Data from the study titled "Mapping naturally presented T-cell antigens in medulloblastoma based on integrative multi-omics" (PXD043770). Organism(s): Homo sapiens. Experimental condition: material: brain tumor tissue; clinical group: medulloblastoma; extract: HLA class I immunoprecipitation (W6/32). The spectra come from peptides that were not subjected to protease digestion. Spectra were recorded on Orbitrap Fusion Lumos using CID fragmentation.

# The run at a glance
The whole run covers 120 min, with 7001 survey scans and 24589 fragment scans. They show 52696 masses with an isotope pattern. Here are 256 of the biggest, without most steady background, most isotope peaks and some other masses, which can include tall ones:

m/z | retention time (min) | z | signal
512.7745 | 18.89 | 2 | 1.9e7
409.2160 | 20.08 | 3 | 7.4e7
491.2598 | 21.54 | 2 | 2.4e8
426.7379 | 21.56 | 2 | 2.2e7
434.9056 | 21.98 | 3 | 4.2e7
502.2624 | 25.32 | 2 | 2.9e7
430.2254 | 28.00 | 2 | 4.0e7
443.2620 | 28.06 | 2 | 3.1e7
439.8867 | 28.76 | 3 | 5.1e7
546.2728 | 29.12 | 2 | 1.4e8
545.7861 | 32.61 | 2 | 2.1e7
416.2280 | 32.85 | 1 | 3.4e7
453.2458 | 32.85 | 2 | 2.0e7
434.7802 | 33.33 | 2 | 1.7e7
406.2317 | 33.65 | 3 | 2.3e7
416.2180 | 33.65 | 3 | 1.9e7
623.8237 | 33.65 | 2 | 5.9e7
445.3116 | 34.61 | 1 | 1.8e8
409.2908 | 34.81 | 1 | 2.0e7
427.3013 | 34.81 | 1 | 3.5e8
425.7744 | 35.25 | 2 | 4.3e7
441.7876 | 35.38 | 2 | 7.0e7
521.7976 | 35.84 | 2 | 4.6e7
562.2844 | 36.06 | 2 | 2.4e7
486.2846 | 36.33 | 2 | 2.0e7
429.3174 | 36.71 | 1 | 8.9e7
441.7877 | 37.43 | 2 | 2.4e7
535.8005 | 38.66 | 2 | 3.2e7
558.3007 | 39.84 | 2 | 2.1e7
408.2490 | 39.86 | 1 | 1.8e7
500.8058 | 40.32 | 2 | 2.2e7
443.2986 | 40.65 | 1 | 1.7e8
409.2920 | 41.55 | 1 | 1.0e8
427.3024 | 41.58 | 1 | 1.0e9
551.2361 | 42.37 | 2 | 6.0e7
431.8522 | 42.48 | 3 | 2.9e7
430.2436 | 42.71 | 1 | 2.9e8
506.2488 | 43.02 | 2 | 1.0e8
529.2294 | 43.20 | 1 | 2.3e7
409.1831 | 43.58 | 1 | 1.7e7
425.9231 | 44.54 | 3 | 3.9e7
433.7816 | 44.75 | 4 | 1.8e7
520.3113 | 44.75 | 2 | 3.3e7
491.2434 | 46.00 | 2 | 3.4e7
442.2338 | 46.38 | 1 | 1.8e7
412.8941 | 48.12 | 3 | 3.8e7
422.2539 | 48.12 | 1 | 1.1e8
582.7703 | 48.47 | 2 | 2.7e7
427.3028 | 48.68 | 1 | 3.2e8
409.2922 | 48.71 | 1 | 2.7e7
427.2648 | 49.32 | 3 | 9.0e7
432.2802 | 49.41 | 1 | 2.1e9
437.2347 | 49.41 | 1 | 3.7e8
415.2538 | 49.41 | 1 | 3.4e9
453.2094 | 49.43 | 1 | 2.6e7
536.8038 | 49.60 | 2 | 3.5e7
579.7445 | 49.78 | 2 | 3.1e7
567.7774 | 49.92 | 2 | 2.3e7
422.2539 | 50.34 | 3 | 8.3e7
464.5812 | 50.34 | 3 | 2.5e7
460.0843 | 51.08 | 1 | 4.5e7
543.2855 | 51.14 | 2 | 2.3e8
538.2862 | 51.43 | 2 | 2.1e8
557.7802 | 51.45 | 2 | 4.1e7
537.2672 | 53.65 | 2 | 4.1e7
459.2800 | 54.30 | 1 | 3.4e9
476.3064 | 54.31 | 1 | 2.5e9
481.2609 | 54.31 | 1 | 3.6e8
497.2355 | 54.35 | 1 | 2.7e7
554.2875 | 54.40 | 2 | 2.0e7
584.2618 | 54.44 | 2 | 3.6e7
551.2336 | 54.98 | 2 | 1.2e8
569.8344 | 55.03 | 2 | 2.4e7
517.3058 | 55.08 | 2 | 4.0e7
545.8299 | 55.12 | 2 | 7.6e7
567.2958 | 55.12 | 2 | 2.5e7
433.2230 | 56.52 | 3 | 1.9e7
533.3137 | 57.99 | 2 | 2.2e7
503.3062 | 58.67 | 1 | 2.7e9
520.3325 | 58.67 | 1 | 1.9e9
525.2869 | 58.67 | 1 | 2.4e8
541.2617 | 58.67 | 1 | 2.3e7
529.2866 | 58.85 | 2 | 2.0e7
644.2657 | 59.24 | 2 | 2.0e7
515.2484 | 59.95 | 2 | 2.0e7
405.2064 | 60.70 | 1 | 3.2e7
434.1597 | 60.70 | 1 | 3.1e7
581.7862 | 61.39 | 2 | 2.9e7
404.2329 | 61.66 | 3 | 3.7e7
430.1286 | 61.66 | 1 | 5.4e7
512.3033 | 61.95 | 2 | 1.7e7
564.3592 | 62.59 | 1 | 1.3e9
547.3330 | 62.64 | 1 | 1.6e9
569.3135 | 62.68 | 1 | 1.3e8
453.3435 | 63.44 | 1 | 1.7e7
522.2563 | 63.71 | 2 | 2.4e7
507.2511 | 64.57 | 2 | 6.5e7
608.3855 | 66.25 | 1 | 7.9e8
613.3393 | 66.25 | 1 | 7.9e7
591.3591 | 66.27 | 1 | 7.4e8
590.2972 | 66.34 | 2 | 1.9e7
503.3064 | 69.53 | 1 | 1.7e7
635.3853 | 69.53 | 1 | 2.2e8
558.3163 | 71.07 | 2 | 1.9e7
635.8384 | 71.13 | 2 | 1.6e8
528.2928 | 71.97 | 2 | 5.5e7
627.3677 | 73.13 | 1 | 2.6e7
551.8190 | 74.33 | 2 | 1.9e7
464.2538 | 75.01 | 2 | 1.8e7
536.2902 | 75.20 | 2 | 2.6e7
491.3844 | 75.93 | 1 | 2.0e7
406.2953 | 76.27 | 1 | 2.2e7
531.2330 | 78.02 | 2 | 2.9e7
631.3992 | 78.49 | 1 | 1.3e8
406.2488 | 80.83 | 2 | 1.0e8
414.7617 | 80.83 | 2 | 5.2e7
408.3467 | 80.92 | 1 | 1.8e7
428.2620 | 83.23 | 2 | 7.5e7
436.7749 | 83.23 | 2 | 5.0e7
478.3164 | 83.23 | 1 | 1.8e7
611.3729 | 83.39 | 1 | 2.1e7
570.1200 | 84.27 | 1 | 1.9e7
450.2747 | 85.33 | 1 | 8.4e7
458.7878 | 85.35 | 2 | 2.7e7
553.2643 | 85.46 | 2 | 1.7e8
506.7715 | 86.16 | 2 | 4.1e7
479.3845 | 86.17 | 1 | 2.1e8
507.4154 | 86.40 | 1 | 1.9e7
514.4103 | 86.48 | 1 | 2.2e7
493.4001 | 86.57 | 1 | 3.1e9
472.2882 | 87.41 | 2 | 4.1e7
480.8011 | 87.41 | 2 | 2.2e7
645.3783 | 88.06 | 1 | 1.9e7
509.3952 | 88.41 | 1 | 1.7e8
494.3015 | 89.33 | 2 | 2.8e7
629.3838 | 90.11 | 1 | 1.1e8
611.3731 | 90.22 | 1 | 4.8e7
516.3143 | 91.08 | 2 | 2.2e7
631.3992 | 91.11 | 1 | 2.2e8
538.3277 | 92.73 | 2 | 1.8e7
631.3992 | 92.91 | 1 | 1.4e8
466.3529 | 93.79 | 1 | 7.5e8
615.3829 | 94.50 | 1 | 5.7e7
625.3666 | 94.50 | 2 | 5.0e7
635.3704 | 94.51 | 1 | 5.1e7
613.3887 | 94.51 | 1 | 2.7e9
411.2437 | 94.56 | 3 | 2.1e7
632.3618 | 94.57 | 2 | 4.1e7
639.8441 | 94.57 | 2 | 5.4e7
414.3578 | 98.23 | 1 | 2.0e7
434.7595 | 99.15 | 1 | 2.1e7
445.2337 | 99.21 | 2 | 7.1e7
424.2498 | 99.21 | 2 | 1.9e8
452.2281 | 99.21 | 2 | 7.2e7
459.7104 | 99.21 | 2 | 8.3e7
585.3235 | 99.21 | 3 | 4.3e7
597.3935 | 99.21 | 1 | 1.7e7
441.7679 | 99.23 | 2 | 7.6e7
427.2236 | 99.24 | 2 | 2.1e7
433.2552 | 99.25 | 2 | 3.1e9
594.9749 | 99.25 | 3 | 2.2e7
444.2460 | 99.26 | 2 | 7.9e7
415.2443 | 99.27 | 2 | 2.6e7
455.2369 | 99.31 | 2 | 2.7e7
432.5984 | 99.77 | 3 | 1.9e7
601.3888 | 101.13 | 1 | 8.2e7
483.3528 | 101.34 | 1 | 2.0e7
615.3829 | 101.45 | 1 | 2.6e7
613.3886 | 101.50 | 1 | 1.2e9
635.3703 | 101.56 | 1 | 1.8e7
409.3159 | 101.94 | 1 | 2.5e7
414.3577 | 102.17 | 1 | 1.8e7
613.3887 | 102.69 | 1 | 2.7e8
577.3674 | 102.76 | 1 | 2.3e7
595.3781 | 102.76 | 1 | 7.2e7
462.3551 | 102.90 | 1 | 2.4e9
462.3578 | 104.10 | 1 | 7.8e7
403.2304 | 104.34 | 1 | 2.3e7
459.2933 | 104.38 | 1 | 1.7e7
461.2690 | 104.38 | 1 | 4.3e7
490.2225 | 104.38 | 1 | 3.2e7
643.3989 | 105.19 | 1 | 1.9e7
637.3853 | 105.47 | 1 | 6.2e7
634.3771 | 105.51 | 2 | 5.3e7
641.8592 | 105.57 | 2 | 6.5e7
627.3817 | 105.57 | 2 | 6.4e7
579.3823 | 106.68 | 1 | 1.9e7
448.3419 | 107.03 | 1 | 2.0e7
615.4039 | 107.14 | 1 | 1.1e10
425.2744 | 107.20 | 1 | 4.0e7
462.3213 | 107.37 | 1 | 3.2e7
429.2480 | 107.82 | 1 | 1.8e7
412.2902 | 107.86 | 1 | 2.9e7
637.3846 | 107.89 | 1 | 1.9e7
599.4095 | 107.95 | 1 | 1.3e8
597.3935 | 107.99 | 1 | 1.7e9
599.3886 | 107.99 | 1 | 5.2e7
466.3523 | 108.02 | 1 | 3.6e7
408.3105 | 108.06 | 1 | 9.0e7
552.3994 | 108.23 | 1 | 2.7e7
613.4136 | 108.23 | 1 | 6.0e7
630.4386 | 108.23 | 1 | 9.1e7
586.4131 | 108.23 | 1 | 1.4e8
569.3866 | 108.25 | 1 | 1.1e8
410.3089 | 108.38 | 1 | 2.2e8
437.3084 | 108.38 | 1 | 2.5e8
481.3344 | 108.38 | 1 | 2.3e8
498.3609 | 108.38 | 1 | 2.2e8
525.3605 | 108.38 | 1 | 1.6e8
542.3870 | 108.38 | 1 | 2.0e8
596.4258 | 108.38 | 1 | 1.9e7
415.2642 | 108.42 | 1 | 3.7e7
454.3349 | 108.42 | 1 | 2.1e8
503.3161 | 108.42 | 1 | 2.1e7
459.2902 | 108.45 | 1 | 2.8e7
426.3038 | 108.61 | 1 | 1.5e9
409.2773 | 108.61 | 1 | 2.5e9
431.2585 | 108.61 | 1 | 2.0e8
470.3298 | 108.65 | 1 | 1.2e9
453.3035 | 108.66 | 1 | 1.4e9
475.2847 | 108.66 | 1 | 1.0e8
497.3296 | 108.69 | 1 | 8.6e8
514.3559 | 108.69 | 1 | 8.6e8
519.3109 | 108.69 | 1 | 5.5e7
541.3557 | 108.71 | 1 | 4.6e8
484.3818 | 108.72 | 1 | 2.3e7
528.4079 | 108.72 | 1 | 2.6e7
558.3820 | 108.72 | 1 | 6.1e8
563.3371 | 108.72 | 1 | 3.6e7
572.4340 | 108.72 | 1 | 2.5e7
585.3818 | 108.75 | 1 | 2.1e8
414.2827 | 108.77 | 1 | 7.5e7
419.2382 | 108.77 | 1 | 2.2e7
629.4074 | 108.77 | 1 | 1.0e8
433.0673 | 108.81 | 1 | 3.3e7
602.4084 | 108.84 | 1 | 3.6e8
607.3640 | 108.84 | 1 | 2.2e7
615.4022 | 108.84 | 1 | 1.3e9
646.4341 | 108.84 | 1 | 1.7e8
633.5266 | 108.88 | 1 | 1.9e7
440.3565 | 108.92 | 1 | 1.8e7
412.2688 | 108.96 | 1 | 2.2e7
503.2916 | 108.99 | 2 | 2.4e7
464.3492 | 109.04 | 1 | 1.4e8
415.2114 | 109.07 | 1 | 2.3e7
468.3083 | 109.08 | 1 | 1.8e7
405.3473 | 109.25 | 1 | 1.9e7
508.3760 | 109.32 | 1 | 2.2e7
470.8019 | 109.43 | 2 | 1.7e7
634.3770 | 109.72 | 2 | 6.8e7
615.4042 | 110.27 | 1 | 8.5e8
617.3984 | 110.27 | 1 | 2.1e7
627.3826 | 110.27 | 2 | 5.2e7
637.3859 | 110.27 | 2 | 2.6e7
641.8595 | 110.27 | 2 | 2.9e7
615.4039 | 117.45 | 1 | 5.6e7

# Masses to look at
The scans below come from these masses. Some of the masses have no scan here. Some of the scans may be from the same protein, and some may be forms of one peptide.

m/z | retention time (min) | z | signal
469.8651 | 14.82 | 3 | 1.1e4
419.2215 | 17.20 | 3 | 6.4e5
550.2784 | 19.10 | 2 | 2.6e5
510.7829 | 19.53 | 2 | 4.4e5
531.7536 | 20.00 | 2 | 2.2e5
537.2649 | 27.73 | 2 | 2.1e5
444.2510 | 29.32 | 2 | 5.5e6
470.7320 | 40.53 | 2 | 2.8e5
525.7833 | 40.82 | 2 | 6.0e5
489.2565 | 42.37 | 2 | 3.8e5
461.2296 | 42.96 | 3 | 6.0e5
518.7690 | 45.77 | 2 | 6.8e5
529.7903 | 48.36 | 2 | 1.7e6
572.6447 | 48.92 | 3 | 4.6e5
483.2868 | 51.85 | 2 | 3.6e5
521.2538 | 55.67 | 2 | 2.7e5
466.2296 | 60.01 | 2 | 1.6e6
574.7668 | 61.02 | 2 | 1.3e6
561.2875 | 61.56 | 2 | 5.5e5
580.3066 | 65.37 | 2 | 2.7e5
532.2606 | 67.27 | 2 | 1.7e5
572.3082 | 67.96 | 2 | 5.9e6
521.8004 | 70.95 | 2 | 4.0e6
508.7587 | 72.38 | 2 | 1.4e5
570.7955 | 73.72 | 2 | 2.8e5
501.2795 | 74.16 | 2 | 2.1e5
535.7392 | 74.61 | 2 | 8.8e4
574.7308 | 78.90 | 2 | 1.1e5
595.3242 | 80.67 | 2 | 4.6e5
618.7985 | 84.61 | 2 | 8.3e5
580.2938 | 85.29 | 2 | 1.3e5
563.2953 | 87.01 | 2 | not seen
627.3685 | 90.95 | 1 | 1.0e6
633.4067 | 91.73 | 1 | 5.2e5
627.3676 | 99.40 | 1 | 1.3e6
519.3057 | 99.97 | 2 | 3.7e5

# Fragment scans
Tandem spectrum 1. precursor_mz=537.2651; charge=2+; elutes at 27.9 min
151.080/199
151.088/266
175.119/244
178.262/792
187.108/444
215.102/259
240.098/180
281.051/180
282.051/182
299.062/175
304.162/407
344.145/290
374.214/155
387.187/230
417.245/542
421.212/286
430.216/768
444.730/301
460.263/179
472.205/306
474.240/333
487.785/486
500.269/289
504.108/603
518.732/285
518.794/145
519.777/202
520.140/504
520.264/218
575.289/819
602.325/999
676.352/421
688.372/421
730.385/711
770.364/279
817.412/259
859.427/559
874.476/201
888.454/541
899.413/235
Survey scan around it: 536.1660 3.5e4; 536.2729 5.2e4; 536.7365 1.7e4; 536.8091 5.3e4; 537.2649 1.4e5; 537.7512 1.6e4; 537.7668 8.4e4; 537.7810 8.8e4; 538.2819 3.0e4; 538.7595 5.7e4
Annotation: y1 175.12, y2 304.16, y3 417.25, y5 602.33, y6 730.39, y7 859.43, y7²⁺ 430.22, b2 215.10, b3 344.15, b4 472.21, b7 770.36, b8 899.41, y7-H2O²⁺ 421.21, a2 187.11
ID: DVEQGQLER (near certain, 99%)

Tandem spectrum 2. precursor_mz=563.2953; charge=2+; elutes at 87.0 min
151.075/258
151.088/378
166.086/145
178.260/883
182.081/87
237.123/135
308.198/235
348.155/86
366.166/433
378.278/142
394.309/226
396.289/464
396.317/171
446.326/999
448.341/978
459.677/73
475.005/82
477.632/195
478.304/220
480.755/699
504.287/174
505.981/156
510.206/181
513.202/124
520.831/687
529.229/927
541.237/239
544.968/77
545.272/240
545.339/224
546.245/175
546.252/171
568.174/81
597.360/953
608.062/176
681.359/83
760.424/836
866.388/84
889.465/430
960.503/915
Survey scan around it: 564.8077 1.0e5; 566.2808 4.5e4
Annotation: y1 166.09, y2 237.12, y3 366.17, y4 529.23, b5 597.36, b6 760.42, b7 889.47, b8 960.50, y3-H2O 348.16
ID: QELLIYEAF (near certain, 99%)

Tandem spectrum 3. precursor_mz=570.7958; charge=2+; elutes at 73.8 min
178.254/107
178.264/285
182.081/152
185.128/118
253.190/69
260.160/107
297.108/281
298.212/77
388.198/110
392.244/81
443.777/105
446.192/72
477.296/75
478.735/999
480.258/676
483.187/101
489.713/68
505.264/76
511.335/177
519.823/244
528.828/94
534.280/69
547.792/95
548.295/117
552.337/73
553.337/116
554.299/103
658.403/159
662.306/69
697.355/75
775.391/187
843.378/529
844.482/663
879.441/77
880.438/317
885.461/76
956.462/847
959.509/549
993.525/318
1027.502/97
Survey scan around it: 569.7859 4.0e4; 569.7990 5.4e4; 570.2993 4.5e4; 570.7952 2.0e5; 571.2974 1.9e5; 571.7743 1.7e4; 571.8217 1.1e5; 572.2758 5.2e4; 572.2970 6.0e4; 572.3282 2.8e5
Annotation: y1 182.08, y2 297.11, y3 483.19, y6 843.38, y7 956.46, y7²⁺ 478.74, y8 1027.50, b2 185.13, b3 298.21, b5 511.34, b6 658.40, b7 844.48, b8 959.51, b8²⁺ 480.26
ID: LALGRFWDY (near certain, 99%)

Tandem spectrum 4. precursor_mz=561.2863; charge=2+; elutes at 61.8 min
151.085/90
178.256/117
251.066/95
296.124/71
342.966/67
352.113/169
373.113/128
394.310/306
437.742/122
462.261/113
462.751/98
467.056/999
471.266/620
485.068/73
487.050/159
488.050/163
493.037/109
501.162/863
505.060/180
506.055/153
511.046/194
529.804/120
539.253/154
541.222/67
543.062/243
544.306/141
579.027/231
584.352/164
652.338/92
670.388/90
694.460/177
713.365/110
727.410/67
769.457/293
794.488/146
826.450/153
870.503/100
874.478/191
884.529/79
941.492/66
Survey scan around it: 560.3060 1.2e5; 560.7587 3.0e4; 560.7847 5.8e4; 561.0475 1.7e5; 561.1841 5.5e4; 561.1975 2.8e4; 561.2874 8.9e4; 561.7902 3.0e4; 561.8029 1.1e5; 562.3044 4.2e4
Annotation: y2 296.12, b6 713.37, b7 826.45
ID: QVM(ox)PQLLNY (toss-up, 45%)

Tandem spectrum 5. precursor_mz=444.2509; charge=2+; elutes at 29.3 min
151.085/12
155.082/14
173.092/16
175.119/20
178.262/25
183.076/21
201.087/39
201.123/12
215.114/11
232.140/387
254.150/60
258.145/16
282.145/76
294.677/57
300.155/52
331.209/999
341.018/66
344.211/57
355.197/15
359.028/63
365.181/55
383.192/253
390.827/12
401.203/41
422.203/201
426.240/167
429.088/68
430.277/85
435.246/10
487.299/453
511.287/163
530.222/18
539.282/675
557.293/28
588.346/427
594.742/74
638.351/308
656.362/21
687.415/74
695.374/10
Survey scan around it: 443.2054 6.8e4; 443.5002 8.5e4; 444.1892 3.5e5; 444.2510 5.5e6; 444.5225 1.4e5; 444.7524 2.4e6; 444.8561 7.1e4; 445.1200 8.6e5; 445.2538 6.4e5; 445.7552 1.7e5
Annotation: y1 175.12, y2 232.14, y3 331.21, y4 430.28, y5 487.30, y6 588.35, y6²⁺ 294.68, y7 687.42, y7²⁺ 344.21, b2 201.09, b3 300.16, b4 401.20, b6 557.29, b7 656.36, y2-NH3 215.11, b2-H2O 183.08, b3-H2O 282.15, b4-H2O 383.19, b6-H2O 539.28, b7-H2O 638.35, b8-H2O 695.37, a2 173.09, parent-H2O²⁺ 435.25, VT internal 201.12, VTG internal 258.15
ID: EAVTGVVGR (near certain, 99%)

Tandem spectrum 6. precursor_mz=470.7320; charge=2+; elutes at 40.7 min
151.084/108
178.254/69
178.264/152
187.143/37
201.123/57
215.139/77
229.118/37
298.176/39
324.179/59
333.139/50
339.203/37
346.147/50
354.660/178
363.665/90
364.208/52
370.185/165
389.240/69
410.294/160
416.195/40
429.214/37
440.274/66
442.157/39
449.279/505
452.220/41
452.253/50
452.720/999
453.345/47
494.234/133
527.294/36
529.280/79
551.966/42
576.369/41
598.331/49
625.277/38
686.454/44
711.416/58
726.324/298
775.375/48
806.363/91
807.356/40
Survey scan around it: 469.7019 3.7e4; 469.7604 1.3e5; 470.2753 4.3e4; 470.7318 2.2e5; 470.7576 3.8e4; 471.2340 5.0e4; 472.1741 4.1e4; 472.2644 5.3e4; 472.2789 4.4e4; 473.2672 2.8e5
Annotation: y4 494.23, y5 625.28, y6 726.32, y6²⁺ 363.67, b2 215.14, b7 775.38, y6-H2O²⁺ 354.66, b3-H2O 298.18, b4-H2O 429.21, a2 187.14
ID: LTTMGDRF (near certain, 99%)

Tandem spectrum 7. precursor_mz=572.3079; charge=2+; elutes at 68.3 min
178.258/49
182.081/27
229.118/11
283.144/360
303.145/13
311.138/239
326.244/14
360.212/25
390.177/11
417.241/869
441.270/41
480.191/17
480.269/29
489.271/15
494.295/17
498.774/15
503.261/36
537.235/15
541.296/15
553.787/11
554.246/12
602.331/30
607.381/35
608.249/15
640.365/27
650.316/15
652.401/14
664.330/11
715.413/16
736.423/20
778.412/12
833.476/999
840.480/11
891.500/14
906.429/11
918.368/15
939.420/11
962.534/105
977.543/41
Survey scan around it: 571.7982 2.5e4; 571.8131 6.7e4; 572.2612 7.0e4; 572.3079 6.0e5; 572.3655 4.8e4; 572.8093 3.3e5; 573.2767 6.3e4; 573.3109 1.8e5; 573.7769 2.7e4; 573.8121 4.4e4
Annotation: y1 182.08, y4 494.30, y5 607.38, y6 736.42, y7 833.48, y7²⁺ 417.24, y8²⁺ 498.77, b2 311.14, b4 537.24, b5 650.32, b6 778.41, b7 891.50, b8 962.53, b3-H2O 390.18, a2 283.14, PELKLA internal 652.40
ID: FYPELKLAY (near certain, 99%)
Apparently also in the isolation window: SLSTFQQM(ox)W (2+, m/z 572.26): y3 480.19, y4 608.25, b6 664.33, b8 939.42

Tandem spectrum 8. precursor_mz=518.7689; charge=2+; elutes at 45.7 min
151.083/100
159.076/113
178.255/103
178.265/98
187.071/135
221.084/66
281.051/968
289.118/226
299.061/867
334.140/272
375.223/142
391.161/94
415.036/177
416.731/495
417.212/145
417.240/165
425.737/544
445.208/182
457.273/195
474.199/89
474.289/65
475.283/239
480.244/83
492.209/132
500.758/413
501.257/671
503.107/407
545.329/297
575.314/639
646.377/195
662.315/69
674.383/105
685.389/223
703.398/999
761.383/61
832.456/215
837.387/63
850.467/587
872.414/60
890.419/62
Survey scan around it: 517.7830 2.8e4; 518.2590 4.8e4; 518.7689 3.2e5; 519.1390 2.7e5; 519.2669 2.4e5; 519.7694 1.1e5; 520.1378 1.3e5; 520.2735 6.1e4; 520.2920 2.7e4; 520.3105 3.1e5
Annotation: y3 375.22, y5 545.33, y6 646.38, y7 703.40, y8 850.47, y8²⁺ 425.74, b2 187.07, b3 334.14, b4 391.16, b5 492.21, b7 662.32, b8 761.38, b9 890.42, y7-H2O 685.39, y8-H2O 832.46, y8-H2O²⁺ 416.73, b5-H2O 474.20, b9-H2O 872.41, a2 159.08
ID: DAFGTGIVEK (near certain, 99%)

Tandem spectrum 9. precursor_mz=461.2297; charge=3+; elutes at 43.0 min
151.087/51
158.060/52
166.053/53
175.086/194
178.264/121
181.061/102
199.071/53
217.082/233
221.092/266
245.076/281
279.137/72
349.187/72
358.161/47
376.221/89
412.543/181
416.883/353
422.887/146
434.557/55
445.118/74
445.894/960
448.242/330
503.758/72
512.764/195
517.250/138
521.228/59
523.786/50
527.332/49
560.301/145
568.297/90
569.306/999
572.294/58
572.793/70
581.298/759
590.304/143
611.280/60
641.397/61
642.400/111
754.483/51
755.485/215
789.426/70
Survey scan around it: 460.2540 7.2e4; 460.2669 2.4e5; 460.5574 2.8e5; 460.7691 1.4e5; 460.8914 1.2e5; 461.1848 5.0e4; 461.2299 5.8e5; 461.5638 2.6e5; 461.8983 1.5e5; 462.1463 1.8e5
Annotation: no assignments
ID: not identified

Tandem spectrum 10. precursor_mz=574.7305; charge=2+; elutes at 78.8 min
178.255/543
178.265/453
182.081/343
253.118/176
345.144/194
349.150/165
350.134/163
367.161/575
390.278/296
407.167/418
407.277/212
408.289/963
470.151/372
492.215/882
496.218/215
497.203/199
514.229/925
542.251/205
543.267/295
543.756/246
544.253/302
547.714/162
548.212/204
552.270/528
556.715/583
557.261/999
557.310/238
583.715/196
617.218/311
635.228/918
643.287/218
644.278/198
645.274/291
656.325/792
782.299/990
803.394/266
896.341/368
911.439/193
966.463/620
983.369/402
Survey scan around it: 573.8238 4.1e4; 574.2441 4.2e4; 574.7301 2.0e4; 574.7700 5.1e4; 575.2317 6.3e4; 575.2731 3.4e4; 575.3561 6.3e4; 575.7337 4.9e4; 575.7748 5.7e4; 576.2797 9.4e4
Annotation: y2 253.12, y3 367.16, y4 514.23, b5 635.23, b6 782.30, b7 896.34, b8 983.37, y3-H2O 349.15, y3-NH3 350.13, y4-H2O 496.22, y4-NH3 497.20, y5-H2O 643.29, b4-H2O 470.15, b5-H2O 617.22, a3 345.14
ID: EENDFFNSF (near certain, 99%)

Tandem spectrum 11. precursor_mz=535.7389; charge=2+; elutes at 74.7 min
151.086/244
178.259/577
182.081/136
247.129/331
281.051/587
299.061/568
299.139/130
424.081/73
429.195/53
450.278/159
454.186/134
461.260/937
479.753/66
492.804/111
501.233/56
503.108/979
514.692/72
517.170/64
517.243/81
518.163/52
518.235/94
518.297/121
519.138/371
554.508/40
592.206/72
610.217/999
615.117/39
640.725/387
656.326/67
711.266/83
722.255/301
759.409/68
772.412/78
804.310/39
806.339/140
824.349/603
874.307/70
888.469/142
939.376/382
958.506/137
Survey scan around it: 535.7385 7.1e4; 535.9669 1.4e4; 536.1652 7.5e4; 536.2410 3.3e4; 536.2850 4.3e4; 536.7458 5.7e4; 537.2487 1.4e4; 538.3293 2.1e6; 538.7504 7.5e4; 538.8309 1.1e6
Annotation: y2 247.13, y4 461.26, b5 610.22, b6 711.27, b7 824.35, b8 939.38, b5-H2O 592.21, b7-H2O 806.34
ID: EEM(ox)GFTIDI (very likely, 95%)

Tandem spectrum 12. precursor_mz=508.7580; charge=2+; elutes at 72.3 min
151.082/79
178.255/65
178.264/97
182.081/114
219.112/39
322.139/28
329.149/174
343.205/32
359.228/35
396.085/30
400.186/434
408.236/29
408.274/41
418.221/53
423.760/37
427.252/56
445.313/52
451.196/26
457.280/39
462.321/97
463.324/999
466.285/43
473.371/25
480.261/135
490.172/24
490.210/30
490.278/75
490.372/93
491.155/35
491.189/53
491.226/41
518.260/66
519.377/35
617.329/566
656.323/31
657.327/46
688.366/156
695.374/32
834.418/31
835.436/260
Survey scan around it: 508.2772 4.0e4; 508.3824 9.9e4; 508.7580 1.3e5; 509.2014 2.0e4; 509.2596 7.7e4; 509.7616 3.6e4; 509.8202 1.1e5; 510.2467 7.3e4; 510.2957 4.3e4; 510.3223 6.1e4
Annotation: y1 182.08, y2 329.15, y3 400.19, y6 695.37, b3 322.14, b5 518.26, b6 617.33, b7 688.37, b8 835.44, AF internal 219.11
ID: YASPVVAFY (very likely, 95%)

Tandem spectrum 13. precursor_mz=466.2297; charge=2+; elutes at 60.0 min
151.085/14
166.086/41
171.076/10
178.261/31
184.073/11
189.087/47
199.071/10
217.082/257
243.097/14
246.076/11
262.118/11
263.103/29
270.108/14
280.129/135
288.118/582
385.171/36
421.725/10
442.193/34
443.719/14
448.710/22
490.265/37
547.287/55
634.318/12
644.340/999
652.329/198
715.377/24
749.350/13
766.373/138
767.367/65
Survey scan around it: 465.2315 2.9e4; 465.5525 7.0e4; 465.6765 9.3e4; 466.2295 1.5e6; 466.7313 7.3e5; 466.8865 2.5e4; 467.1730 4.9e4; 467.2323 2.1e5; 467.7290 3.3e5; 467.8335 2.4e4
Annotation: y1 166.09, y2 280.13, y4 490.27, y5 547.29, y6 644.34, y7 715.38, b2 217.08, b3 288.12, b4 385.17, b5 442.19, b7 652.33, b8 766.37, y2-H2O 262.12, y2-NH3 263.10, b2-H2O 199.07, b3-H2O 270.11, b7-H2O 634.32, b8-NH3 749.35, a2 189.09
ID: SEAPGPINF (near certain, 99%)

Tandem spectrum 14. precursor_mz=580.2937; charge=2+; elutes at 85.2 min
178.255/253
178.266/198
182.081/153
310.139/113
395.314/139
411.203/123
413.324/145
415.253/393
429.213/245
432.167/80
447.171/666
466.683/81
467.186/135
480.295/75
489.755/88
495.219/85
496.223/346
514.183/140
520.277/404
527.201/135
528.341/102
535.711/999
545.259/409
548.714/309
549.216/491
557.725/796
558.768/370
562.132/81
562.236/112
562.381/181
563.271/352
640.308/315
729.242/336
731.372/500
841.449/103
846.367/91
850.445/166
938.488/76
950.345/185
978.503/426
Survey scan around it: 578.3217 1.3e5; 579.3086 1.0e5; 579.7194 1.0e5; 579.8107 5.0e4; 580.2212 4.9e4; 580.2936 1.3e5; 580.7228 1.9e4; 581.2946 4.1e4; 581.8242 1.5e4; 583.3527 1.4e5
Annotation: y1 182.08, y2 310.14, y4 520.28, y6 731.37, b3 429.21, b5 640.31, b7 850.45, b8 978.50, b3-H2O 411.20
ID: ELWPNPLQY (near certain, 99%)

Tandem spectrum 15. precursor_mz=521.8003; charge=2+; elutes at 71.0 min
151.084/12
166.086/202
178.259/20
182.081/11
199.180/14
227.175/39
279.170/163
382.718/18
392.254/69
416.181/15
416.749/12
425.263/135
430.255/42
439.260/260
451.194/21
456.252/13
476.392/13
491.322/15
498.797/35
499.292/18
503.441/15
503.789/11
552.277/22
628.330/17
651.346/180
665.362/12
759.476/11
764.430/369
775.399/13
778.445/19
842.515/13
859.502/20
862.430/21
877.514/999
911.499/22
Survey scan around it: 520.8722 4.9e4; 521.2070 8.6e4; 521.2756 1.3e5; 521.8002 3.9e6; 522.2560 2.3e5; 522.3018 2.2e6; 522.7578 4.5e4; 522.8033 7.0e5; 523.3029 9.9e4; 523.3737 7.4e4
Annotation: y1 166.09, y2 279.17, y3 392.25, y4 491.32, y7 842.52, b5 552.28, b6 651.35, b7 764.43, b7²⁺ 382.72, b8 877.51, b8²⁺ 439.26, b8-H2O 859.50, b8-H2O²⁺ 430.26, LL-CO internal 199.18, LL internal 227.18
ID: AETHIVLLF (near certain, 99%)
Apparently also in the isolation window: ALLDSQFSY (2+, m/z 522.26): y1 182.08, y3 416.18, b6 628.33, b7 775.40, b8 862.43

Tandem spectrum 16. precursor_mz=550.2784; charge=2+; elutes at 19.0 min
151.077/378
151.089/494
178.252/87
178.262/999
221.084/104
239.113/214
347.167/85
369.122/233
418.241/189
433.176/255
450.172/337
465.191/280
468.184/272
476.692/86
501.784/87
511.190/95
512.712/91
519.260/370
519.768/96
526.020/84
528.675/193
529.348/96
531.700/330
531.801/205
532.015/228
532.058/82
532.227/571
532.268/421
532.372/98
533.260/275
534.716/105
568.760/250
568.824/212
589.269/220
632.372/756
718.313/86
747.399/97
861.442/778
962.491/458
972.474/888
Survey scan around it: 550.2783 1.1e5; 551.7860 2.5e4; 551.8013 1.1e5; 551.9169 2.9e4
Annotation: y4 418.24, y6 632.37, y7 747.40, y8 861.44, y9 962.49, b2 239.11, b4 468.18, b4-H2O 450.17
ID: HTNDTIGSVR (near certain, 99%)

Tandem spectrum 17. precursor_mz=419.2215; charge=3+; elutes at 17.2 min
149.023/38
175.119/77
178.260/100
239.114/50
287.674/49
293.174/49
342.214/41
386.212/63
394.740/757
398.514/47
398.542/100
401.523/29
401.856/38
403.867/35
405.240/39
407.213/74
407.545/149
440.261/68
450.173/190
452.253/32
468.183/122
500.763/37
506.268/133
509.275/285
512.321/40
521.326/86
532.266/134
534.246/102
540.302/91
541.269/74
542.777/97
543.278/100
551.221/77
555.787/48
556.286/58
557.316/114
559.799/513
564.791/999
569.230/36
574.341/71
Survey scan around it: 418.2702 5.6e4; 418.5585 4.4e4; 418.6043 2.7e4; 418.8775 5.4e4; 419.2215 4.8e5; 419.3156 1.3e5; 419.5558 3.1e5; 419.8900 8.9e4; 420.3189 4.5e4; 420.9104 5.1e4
Relative to scan 16, the neutral mass is about 156.10 Da heavier. Recurring here: scan 16's b2 and b4. Shifted by that mass: scan 16's y4 to 574.34 (y5 here).
Annotation: y1 175.12, y5 574.34, y5²⁺ 287.67, y7²⁺ 394.74, y8²⁺ 452.25, y9²⁺ 509.28, y10²⁺ 559.80, b2 239.11, b4 468.18, b5 569.23, b10²⁺ 541.27, y5-NH3 557.32, y9-NH3²⁺ 500.76, b4-H2O 450.17, b5-H2O 551.22, b10-H2O²⁺ 532.27
ID: HTNDTIGSVRR (near certain, 99%)

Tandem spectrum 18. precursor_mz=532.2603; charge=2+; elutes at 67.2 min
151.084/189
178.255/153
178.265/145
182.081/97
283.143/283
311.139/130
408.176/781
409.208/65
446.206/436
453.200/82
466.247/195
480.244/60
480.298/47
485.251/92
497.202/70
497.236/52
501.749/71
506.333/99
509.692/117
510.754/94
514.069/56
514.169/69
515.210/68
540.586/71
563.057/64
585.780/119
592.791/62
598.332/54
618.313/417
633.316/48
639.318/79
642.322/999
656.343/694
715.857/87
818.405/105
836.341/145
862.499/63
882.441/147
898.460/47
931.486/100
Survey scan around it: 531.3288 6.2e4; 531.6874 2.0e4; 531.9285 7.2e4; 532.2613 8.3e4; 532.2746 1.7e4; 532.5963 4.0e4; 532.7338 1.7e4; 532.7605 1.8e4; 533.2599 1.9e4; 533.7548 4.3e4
Annotation: y1 182.08, y3 408.18, y5 618.31, b4 446.21, b6 656.34, b8 882.44, y8-H2O 898.46, b6-NH3 639.32
ID: M(ox)ANIPLPEY (very likely, 90%)

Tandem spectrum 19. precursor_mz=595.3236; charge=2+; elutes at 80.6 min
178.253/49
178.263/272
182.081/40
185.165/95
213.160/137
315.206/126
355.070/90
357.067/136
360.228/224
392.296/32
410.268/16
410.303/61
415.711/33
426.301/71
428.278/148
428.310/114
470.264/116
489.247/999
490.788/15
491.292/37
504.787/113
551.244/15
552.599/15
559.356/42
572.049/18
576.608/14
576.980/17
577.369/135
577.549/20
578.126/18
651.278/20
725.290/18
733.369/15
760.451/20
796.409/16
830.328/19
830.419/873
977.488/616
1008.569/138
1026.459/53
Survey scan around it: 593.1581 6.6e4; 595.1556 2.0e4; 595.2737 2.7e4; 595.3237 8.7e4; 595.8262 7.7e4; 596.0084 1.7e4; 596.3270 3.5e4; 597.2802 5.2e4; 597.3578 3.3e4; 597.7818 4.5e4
Annotation: y1 182.08, y5 733.37, y6 830.42, y6²⁺ 415.71, y7 977.49, y7²⁺ 489.25, b2 213.16, b3 360.23, b6 760.45, b8 1008.57, b8²⁺ 504.79, a2 185.17
ID: LVFPFRTFY (near certain, 99%)

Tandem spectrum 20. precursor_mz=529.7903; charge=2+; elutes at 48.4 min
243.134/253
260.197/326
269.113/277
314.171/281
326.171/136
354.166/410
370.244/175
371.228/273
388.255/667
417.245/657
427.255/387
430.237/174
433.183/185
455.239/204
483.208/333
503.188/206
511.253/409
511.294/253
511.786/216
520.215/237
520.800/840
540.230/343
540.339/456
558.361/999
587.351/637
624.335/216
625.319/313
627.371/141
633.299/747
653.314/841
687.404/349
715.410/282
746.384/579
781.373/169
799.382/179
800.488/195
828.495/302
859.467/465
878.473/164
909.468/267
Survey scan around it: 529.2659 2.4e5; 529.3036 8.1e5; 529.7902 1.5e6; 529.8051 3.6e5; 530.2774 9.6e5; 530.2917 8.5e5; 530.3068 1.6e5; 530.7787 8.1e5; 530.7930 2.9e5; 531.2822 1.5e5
Annotation: y2 260.20, y3 388.26, y5 558.36, y6 687.40, y7 800.49, b7 799.38, y3-H2O 370.24, y3-NH3 371.23, b3-H2O 354.17, b4-H2O 483.21, b5-H2O 540.23, b6-H2O 653.31, b7-H2O 781.37, b8-H2O 909.47, b8-H2O²⁺ 455.24
ID: EELEGIQKL (near certain, 99%)
Apparently also in the isolation window: AEILLSNHY (2+, m/z 530.28): b3 314.17, b4 427.26, y3 433.18, y4 520.22, b5 540.34, b6 627.37, y5 633.30, y6 746.38, y7 859.47, b8 878.47

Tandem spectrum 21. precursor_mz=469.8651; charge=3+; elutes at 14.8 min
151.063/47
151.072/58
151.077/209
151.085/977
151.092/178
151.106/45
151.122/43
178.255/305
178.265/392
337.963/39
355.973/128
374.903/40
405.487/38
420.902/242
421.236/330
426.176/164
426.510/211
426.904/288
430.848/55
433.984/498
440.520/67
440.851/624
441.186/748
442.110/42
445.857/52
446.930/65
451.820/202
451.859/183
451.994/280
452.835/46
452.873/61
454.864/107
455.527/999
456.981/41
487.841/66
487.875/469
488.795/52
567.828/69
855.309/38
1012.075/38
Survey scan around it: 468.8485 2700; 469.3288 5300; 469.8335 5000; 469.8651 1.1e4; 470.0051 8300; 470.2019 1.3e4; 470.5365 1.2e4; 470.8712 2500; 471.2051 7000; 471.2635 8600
Annotation: no assignments
ID: unassigned

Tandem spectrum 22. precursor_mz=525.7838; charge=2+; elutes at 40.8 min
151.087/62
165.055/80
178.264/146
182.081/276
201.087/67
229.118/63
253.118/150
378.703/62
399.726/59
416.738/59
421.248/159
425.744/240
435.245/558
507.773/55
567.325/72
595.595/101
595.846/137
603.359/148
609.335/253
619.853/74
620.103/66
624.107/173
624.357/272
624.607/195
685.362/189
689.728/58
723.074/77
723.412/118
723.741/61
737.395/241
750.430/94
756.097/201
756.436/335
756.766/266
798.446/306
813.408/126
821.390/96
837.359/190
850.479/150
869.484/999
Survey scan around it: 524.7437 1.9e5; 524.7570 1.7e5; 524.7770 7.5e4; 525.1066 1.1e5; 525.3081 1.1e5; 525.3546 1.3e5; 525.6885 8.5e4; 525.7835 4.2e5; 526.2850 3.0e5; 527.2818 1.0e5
Annotation: y1 182.08, y2 253.12, y5 609.34, y6 737.40, y7 850.48, y7²⁺ 425.74, b2 201.09, b6 685.36, b7 798.45, b7²⁺ 399.73, b8 869.48, b8²⁺ 435.25, y7-H2O²⁺ 416.74
ID: AEIQSRLAY (near certain, 99%)

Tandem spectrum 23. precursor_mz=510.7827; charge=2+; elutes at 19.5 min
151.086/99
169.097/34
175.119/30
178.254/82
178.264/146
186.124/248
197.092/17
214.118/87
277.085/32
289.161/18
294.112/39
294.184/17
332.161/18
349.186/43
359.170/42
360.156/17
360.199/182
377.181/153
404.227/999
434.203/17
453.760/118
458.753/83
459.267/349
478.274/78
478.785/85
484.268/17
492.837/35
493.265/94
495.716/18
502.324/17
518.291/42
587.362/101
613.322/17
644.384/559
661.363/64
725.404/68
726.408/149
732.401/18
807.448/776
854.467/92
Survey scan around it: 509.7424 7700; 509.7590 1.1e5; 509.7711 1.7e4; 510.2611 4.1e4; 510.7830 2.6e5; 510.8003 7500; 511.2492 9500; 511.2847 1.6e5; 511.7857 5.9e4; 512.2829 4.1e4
Annotation: y1 175.12, y2 289.16, y3 360.20, y4 459.27, y5 587.36, y5²⁺ 294.18, y6 644.38, y7 807.45, y7²⁺ 404.23, y8²⁺ 453.76, b2 214.12, b3 377.18, b4 434.20, b6 661.36, b7 732.40, b2-NH3 197.09, b3-H2O 359.17, b3-NH3 360.16, a2 186.12, a3 349.19
ID: NVYGKVANR (near certain, 99%)

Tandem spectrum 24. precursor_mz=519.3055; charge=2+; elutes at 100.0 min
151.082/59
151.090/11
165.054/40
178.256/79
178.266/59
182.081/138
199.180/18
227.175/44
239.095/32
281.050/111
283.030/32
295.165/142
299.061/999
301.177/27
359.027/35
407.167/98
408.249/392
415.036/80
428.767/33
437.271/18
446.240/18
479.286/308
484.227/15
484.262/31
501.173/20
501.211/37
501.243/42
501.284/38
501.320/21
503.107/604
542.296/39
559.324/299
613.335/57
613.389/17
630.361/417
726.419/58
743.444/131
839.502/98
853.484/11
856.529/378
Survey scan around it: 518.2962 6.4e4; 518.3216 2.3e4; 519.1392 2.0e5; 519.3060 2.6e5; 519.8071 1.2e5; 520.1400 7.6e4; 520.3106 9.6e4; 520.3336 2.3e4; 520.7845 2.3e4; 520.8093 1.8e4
Annotation: y1 182.08, y2 295.17, y3 408.25, y4 479.29, y7 853.48, b4 446.24, b5 559.32, b6 630.36, b7 743.44, b8 856.53, b5-NH3 542.30, b6-NH3 613.34, b7-NH3 726.42, b8-NH3 839.50, LL-CO internal 199.18, LL internal 227.18
ID: ALFNLALLY (near certain, 99%)

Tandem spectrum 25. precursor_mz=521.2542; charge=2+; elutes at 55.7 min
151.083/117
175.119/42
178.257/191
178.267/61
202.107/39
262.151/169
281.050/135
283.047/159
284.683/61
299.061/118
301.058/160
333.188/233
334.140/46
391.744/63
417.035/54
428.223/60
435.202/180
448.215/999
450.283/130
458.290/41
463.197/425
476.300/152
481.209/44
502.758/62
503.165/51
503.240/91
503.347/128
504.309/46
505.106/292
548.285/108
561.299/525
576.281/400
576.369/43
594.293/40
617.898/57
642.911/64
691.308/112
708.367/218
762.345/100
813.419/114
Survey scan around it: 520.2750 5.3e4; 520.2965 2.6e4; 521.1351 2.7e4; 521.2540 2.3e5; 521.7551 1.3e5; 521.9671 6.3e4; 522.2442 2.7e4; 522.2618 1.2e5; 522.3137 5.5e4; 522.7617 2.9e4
Annotation: y1 175.12, y2 262.15, y3 333.19, y4 448.22, y5 561.30, y6 708.37, y7²⁺ 428.22, b3 334.14, b4 481.21, b5 594.29, b4-H2O 463.20, b5-H2O 576.28, b6-H2O 691.31, b7-H2O 762.35
ID: EGFFLDASR (near certain, 99%)

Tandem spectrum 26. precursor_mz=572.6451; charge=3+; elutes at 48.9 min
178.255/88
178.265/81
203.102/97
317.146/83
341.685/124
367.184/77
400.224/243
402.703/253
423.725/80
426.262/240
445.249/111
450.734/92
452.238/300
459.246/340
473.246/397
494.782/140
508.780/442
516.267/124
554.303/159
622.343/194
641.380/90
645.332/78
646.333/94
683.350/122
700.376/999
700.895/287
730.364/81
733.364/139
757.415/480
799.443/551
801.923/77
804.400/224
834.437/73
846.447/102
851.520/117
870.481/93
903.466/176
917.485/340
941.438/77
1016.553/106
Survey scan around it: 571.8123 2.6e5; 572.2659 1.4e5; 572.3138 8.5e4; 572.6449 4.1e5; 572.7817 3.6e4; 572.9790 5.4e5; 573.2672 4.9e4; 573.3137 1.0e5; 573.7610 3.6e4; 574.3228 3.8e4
Annotation: y2 203.10, y4 317.15, y5 473.25, y7 700.38, y8 799.44, y8²⁺ 400.22, y9 870.48, y16²⁺ 801.92, b7 733.36, b7²⁺ 367.18, b8 846.45, b8²⁺ 423.73, b9 917.49, b9²⁺ 459.25, b10 1016.55, b10²⁺ 508.78, b12²⁺ 622.34, b15²⁺ 757.42, y6-H2O 554.30, y7-NH3 683.35, y7-H2O²⁺ 341.69, b9-NH3²⁺ 450.73
ID: LPGDHVNIAVQVRGGPS (near certain, 99%)

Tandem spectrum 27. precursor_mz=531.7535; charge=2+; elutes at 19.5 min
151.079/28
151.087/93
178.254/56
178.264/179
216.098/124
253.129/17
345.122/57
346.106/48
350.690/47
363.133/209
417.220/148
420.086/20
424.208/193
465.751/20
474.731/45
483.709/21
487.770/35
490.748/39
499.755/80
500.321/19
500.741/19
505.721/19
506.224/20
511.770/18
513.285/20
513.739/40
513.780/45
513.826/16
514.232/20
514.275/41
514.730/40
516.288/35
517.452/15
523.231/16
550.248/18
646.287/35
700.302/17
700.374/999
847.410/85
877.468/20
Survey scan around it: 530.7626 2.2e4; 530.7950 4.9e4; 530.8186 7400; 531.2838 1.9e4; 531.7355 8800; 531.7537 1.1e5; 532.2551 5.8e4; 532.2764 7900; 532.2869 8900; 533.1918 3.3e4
Annotation: no assignments
ID: none found

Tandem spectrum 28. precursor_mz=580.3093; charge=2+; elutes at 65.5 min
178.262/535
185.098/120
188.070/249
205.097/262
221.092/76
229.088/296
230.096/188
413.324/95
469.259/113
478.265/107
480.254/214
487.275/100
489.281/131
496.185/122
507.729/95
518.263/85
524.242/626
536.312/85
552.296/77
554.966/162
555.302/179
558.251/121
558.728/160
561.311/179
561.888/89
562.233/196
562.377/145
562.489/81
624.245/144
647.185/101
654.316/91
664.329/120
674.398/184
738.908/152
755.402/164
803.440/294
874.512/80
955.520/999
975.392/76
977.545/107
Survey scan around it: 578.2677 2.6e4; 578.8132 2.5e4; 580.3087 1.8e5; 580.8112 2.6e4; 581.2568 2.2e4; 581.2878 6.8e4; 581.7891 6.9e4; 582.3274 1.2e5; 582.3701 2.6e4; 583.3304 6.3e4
Annotation: y1 205.10, y4 561.31, y5 674.40, y6 803.44, y8²⁺ 487.28, b7 755.40, b9 955.52, b9²⁺ 478.27, b9-H2O²⁺ 469.26
ID: GEAVELRSLW (near certain, 99%)

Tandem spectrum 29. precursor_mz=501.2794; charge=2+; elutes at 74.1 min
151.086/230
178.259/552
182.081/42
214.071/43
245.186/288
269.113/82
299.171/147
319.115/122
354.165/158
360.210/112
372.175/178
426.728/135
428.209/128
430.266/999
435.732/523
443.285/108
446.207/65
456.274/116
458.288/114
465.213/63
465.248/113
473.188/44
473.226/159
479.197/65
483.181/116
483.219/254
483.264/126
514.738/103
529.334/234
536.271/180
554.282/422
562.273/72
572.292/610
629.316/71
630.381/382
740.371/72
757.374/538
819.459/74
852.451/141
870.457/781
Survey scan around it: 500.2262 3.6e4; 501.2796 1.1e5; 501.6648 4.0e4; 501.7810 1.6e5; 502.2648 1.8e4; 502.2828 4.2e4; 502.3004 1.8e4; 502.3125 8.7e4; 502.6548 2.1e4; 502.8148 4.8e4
Annotation: y2 245.19, y4 430.27, y5 529.33, y6 630.38, b3 372.18, b4 473.23, b5 572.29, b6 629.32, b7 757.37, b8 870.46, b3-H2O 354.17, b5-H2O 554.28, b8-H2O 852.45, GQL internal 299.17
ID: EEITVGQLI (near certain, 99%)

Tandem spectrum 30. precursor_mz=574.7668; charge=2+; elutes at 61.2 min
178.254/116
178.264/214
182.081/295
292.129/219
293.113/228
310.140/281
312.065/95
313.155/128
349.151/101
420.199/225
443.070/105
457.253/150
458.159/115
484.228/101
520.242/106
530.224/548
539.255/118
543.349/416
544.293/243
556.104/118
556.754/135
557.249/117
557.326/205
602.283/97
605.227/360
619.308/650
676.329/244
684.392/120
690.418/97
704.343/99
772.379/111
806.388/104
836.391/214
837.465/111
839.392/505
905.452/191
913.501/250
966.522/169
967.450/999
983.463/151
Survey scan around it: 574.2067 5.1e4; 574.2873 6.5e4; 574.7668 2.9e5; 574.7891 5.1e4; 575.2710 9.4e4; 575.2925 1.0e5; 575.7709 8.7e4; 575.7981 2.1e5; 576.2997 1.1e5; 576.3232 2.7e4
Annotation: y1 182.08, y2 310.14, y4 530.22, b4 520.24, b5 619.31, b6 676.33, b7 839.39, b8 967.45, y2-H2O 292.13, y2-NH3 293.11, b5-NH3 602.28, GYQ internal 349.15
ID: QIYDVGYQY (near certain, 99%)

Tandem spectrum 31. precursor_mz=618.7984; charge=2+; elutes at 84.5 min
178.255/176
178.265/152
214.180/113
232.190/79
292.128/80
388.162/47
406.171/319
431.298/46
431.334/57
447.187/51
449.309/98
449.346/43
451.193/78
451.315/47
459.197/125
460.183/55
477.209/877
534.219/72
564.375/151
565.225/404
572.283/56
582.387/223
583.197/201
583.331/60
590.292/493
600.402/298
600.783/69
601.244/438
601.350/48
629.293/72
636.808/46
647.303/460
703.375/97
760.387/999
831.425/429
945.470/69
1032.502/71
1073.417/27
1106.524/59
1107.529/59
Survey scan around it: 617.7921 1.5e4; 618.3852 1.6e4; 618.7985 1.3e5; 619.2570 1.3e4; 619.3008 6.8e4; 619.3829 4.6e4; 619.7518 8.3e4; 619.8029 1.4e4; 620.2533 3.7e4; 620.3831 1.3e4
Annotation: y2 292.13, y3 406.17, y4 477.21, y5 590.29, y6 703.38, b4 534.22, b5 647.30, b6 760.39, b7 831.43, b8 945.47, b9 1032.50, y3-H2O 388.16, y4-H2O 459.20, y4-NH3 460.18, y5-H2O 572.28, b5-H2O 629.29
ID: EEFQILANSW (near certain, 99%)

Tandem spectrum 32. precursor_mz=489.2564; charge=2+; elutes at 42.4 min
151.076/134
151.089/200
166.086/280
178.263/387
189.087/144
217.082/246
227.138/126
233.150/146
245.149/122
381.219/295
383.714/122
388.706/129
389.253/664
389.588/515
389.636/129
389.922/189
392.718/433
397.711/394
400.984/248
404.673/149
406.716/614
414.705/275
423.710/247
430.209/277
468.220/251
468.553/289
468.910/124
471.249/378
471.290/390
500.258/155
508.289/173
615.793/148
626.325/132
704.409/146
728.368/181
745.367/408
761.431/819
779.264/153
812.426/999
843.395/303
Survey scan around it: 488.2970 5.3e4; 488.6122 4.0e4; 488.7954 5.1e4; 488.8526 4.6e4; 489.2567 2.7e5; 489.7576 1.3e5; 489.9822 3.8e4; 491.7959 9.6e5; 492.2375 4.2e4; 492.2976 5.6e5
Annotation: y1 166.09, y4 508.29, y6 704.41, y7 761.43, y7²⁺ 381.22, b2 217.08, b6 626.33, b8 812.43, b8²⁺ 406.72, b8-H2O²⁺ 397.71, a2 189.09
ID: SEGPVRSVF (near certain, 99%)

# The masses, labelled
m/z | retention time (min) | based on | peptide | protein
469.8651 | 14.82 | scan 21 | unknown | -
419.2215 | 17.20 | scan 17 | HTNDTIGSVRR | USP9X (or a close relative)
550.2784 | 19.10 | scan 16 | HTNDTIGSVR | USP9X (or a close relative)
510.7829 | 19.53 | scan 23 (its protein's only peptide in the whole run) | NVYGKVANR | CORO2B (rests on one peptide)
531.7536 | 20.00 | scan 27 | unknown | -
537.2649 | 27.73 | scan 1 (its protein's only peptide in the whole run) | DVEQGQLER | WDR55 (rests on one peptide)
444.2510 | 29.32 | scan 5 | EAVTGVVGR | TMTC3
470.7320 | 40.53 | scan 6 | LTTMGDRF | MYL9 (or a close relative)
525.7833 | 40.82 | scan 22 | AEIQSRLAY | PNPLA6
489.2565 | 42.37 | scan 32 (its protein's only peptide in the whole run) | SEGPVRSVF | SCARF1 (rests on one peptide)
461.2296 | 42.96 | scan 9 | unknown | -
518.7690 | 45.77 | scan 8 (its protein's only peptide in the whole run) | DAFGTGIVEK | SLC1A1 (rests on one peptide)
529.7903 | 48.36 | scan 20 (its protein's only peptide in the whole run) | EELEGIQKL | SCARA3 (rests on one peptide)
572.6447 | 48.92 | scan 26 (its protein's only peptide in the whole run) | LPGDHVNIAVQVRGGPS | IGFBPL1 (rests on one peptide)
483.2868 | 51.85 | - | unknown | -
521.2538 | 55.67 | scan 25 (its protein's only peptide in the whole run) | EGFFLDASR | FGFR1OP2 (rests on one peptide)
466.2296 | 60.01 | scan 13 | SEAPGPINF | MYL9
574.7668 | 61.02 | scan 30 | QIYDVGYQY | PNPLA6
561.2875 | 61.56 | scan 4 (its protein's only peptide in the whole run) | QVM(ox)PQLLNY (only a guess) | PDCD2, if the peptide is right (rests on one peptide)
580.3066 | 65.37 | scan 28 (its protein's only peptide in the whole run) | GEAVELRSLW | PRXL2B (rests on one peptide)
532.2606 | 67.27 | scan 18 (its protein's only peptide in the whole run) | M(ox)ANIPLPEY | KDM3A (rests on one peptide)
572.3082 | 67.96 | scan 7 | FYPELKLAY | DDX19A (or a close relative)
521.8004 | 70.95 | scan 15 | AETHIVLLF | MAGT1
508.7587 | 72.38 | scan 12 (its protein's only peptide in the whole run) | YASPVVAFY | ERN1 (rests on one peptide)
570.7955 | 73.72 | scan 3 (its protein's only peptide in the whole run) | LALGRFWDY | APOE (rests on one peptide)
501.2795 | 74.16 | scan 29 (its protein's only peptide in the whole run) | EEITVGQLI | ELMO2 (rests on one peptide)
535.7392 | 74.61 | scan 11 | EEM(ox)GFTIDI | PSPC1
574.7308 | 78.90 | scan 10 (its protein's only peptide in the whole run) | EENDFFNSF | PHF3 (rests on one peptide)
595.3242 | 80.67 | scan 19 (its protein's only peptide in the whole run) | LVFPFRTFY | DAPP1 (rests on one peptide)
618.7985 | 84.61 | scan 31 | EEFQILANSW | MAGT1
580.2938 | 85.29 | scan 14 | ELWPNPLQY | TSPYL4
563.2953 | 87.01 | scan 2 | QELLIYEAF | CPSF1
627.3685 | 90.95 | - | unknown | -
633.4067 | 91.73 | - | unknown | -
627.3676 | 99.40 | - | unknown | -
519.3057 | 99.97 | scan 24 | ALFNLALLY | TMTC3

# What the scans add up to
- Scans 5 and 24: 2 peptides of Protein O-mannosyl-transferase TMTC3 (TMTC3, Q6ZXV5). These scans cover residues 135-143 and 705-713 of its 915 residues.
- Scans 6 and 13: 2 peptides of Myosin regulatory light polypeptide 9 (MYL9, P24844). These scans cover residues 75-83 and 127-134 of its 172 residues. 1 of the peptides could also come from a close relative.
- Scans 15 and 31: 2 peptides of Dolichyl-diphosphooligosaccharide--protein glycosyltransferase subunit MAGT1 (MAGT1, Q9H0U3). These scans cover residues 95-104 and 267-275 of its 335 residues.
- Scans 16 and 17: 2 peptides of Ubiquitin carboxyl-terminal hydrolase 9X (USP9X, Q93008). These scans cover residues 907-917 of its 2554 residues. Each could also come from a close relative.
- Scans 22 and 30: 2 peptides of Patatin-like phospholipase domain-containing protein 6 (PNPLA6, Q8IY17). These scans cover residues 1197-1205 and 1241-1249 of its 1375 residues.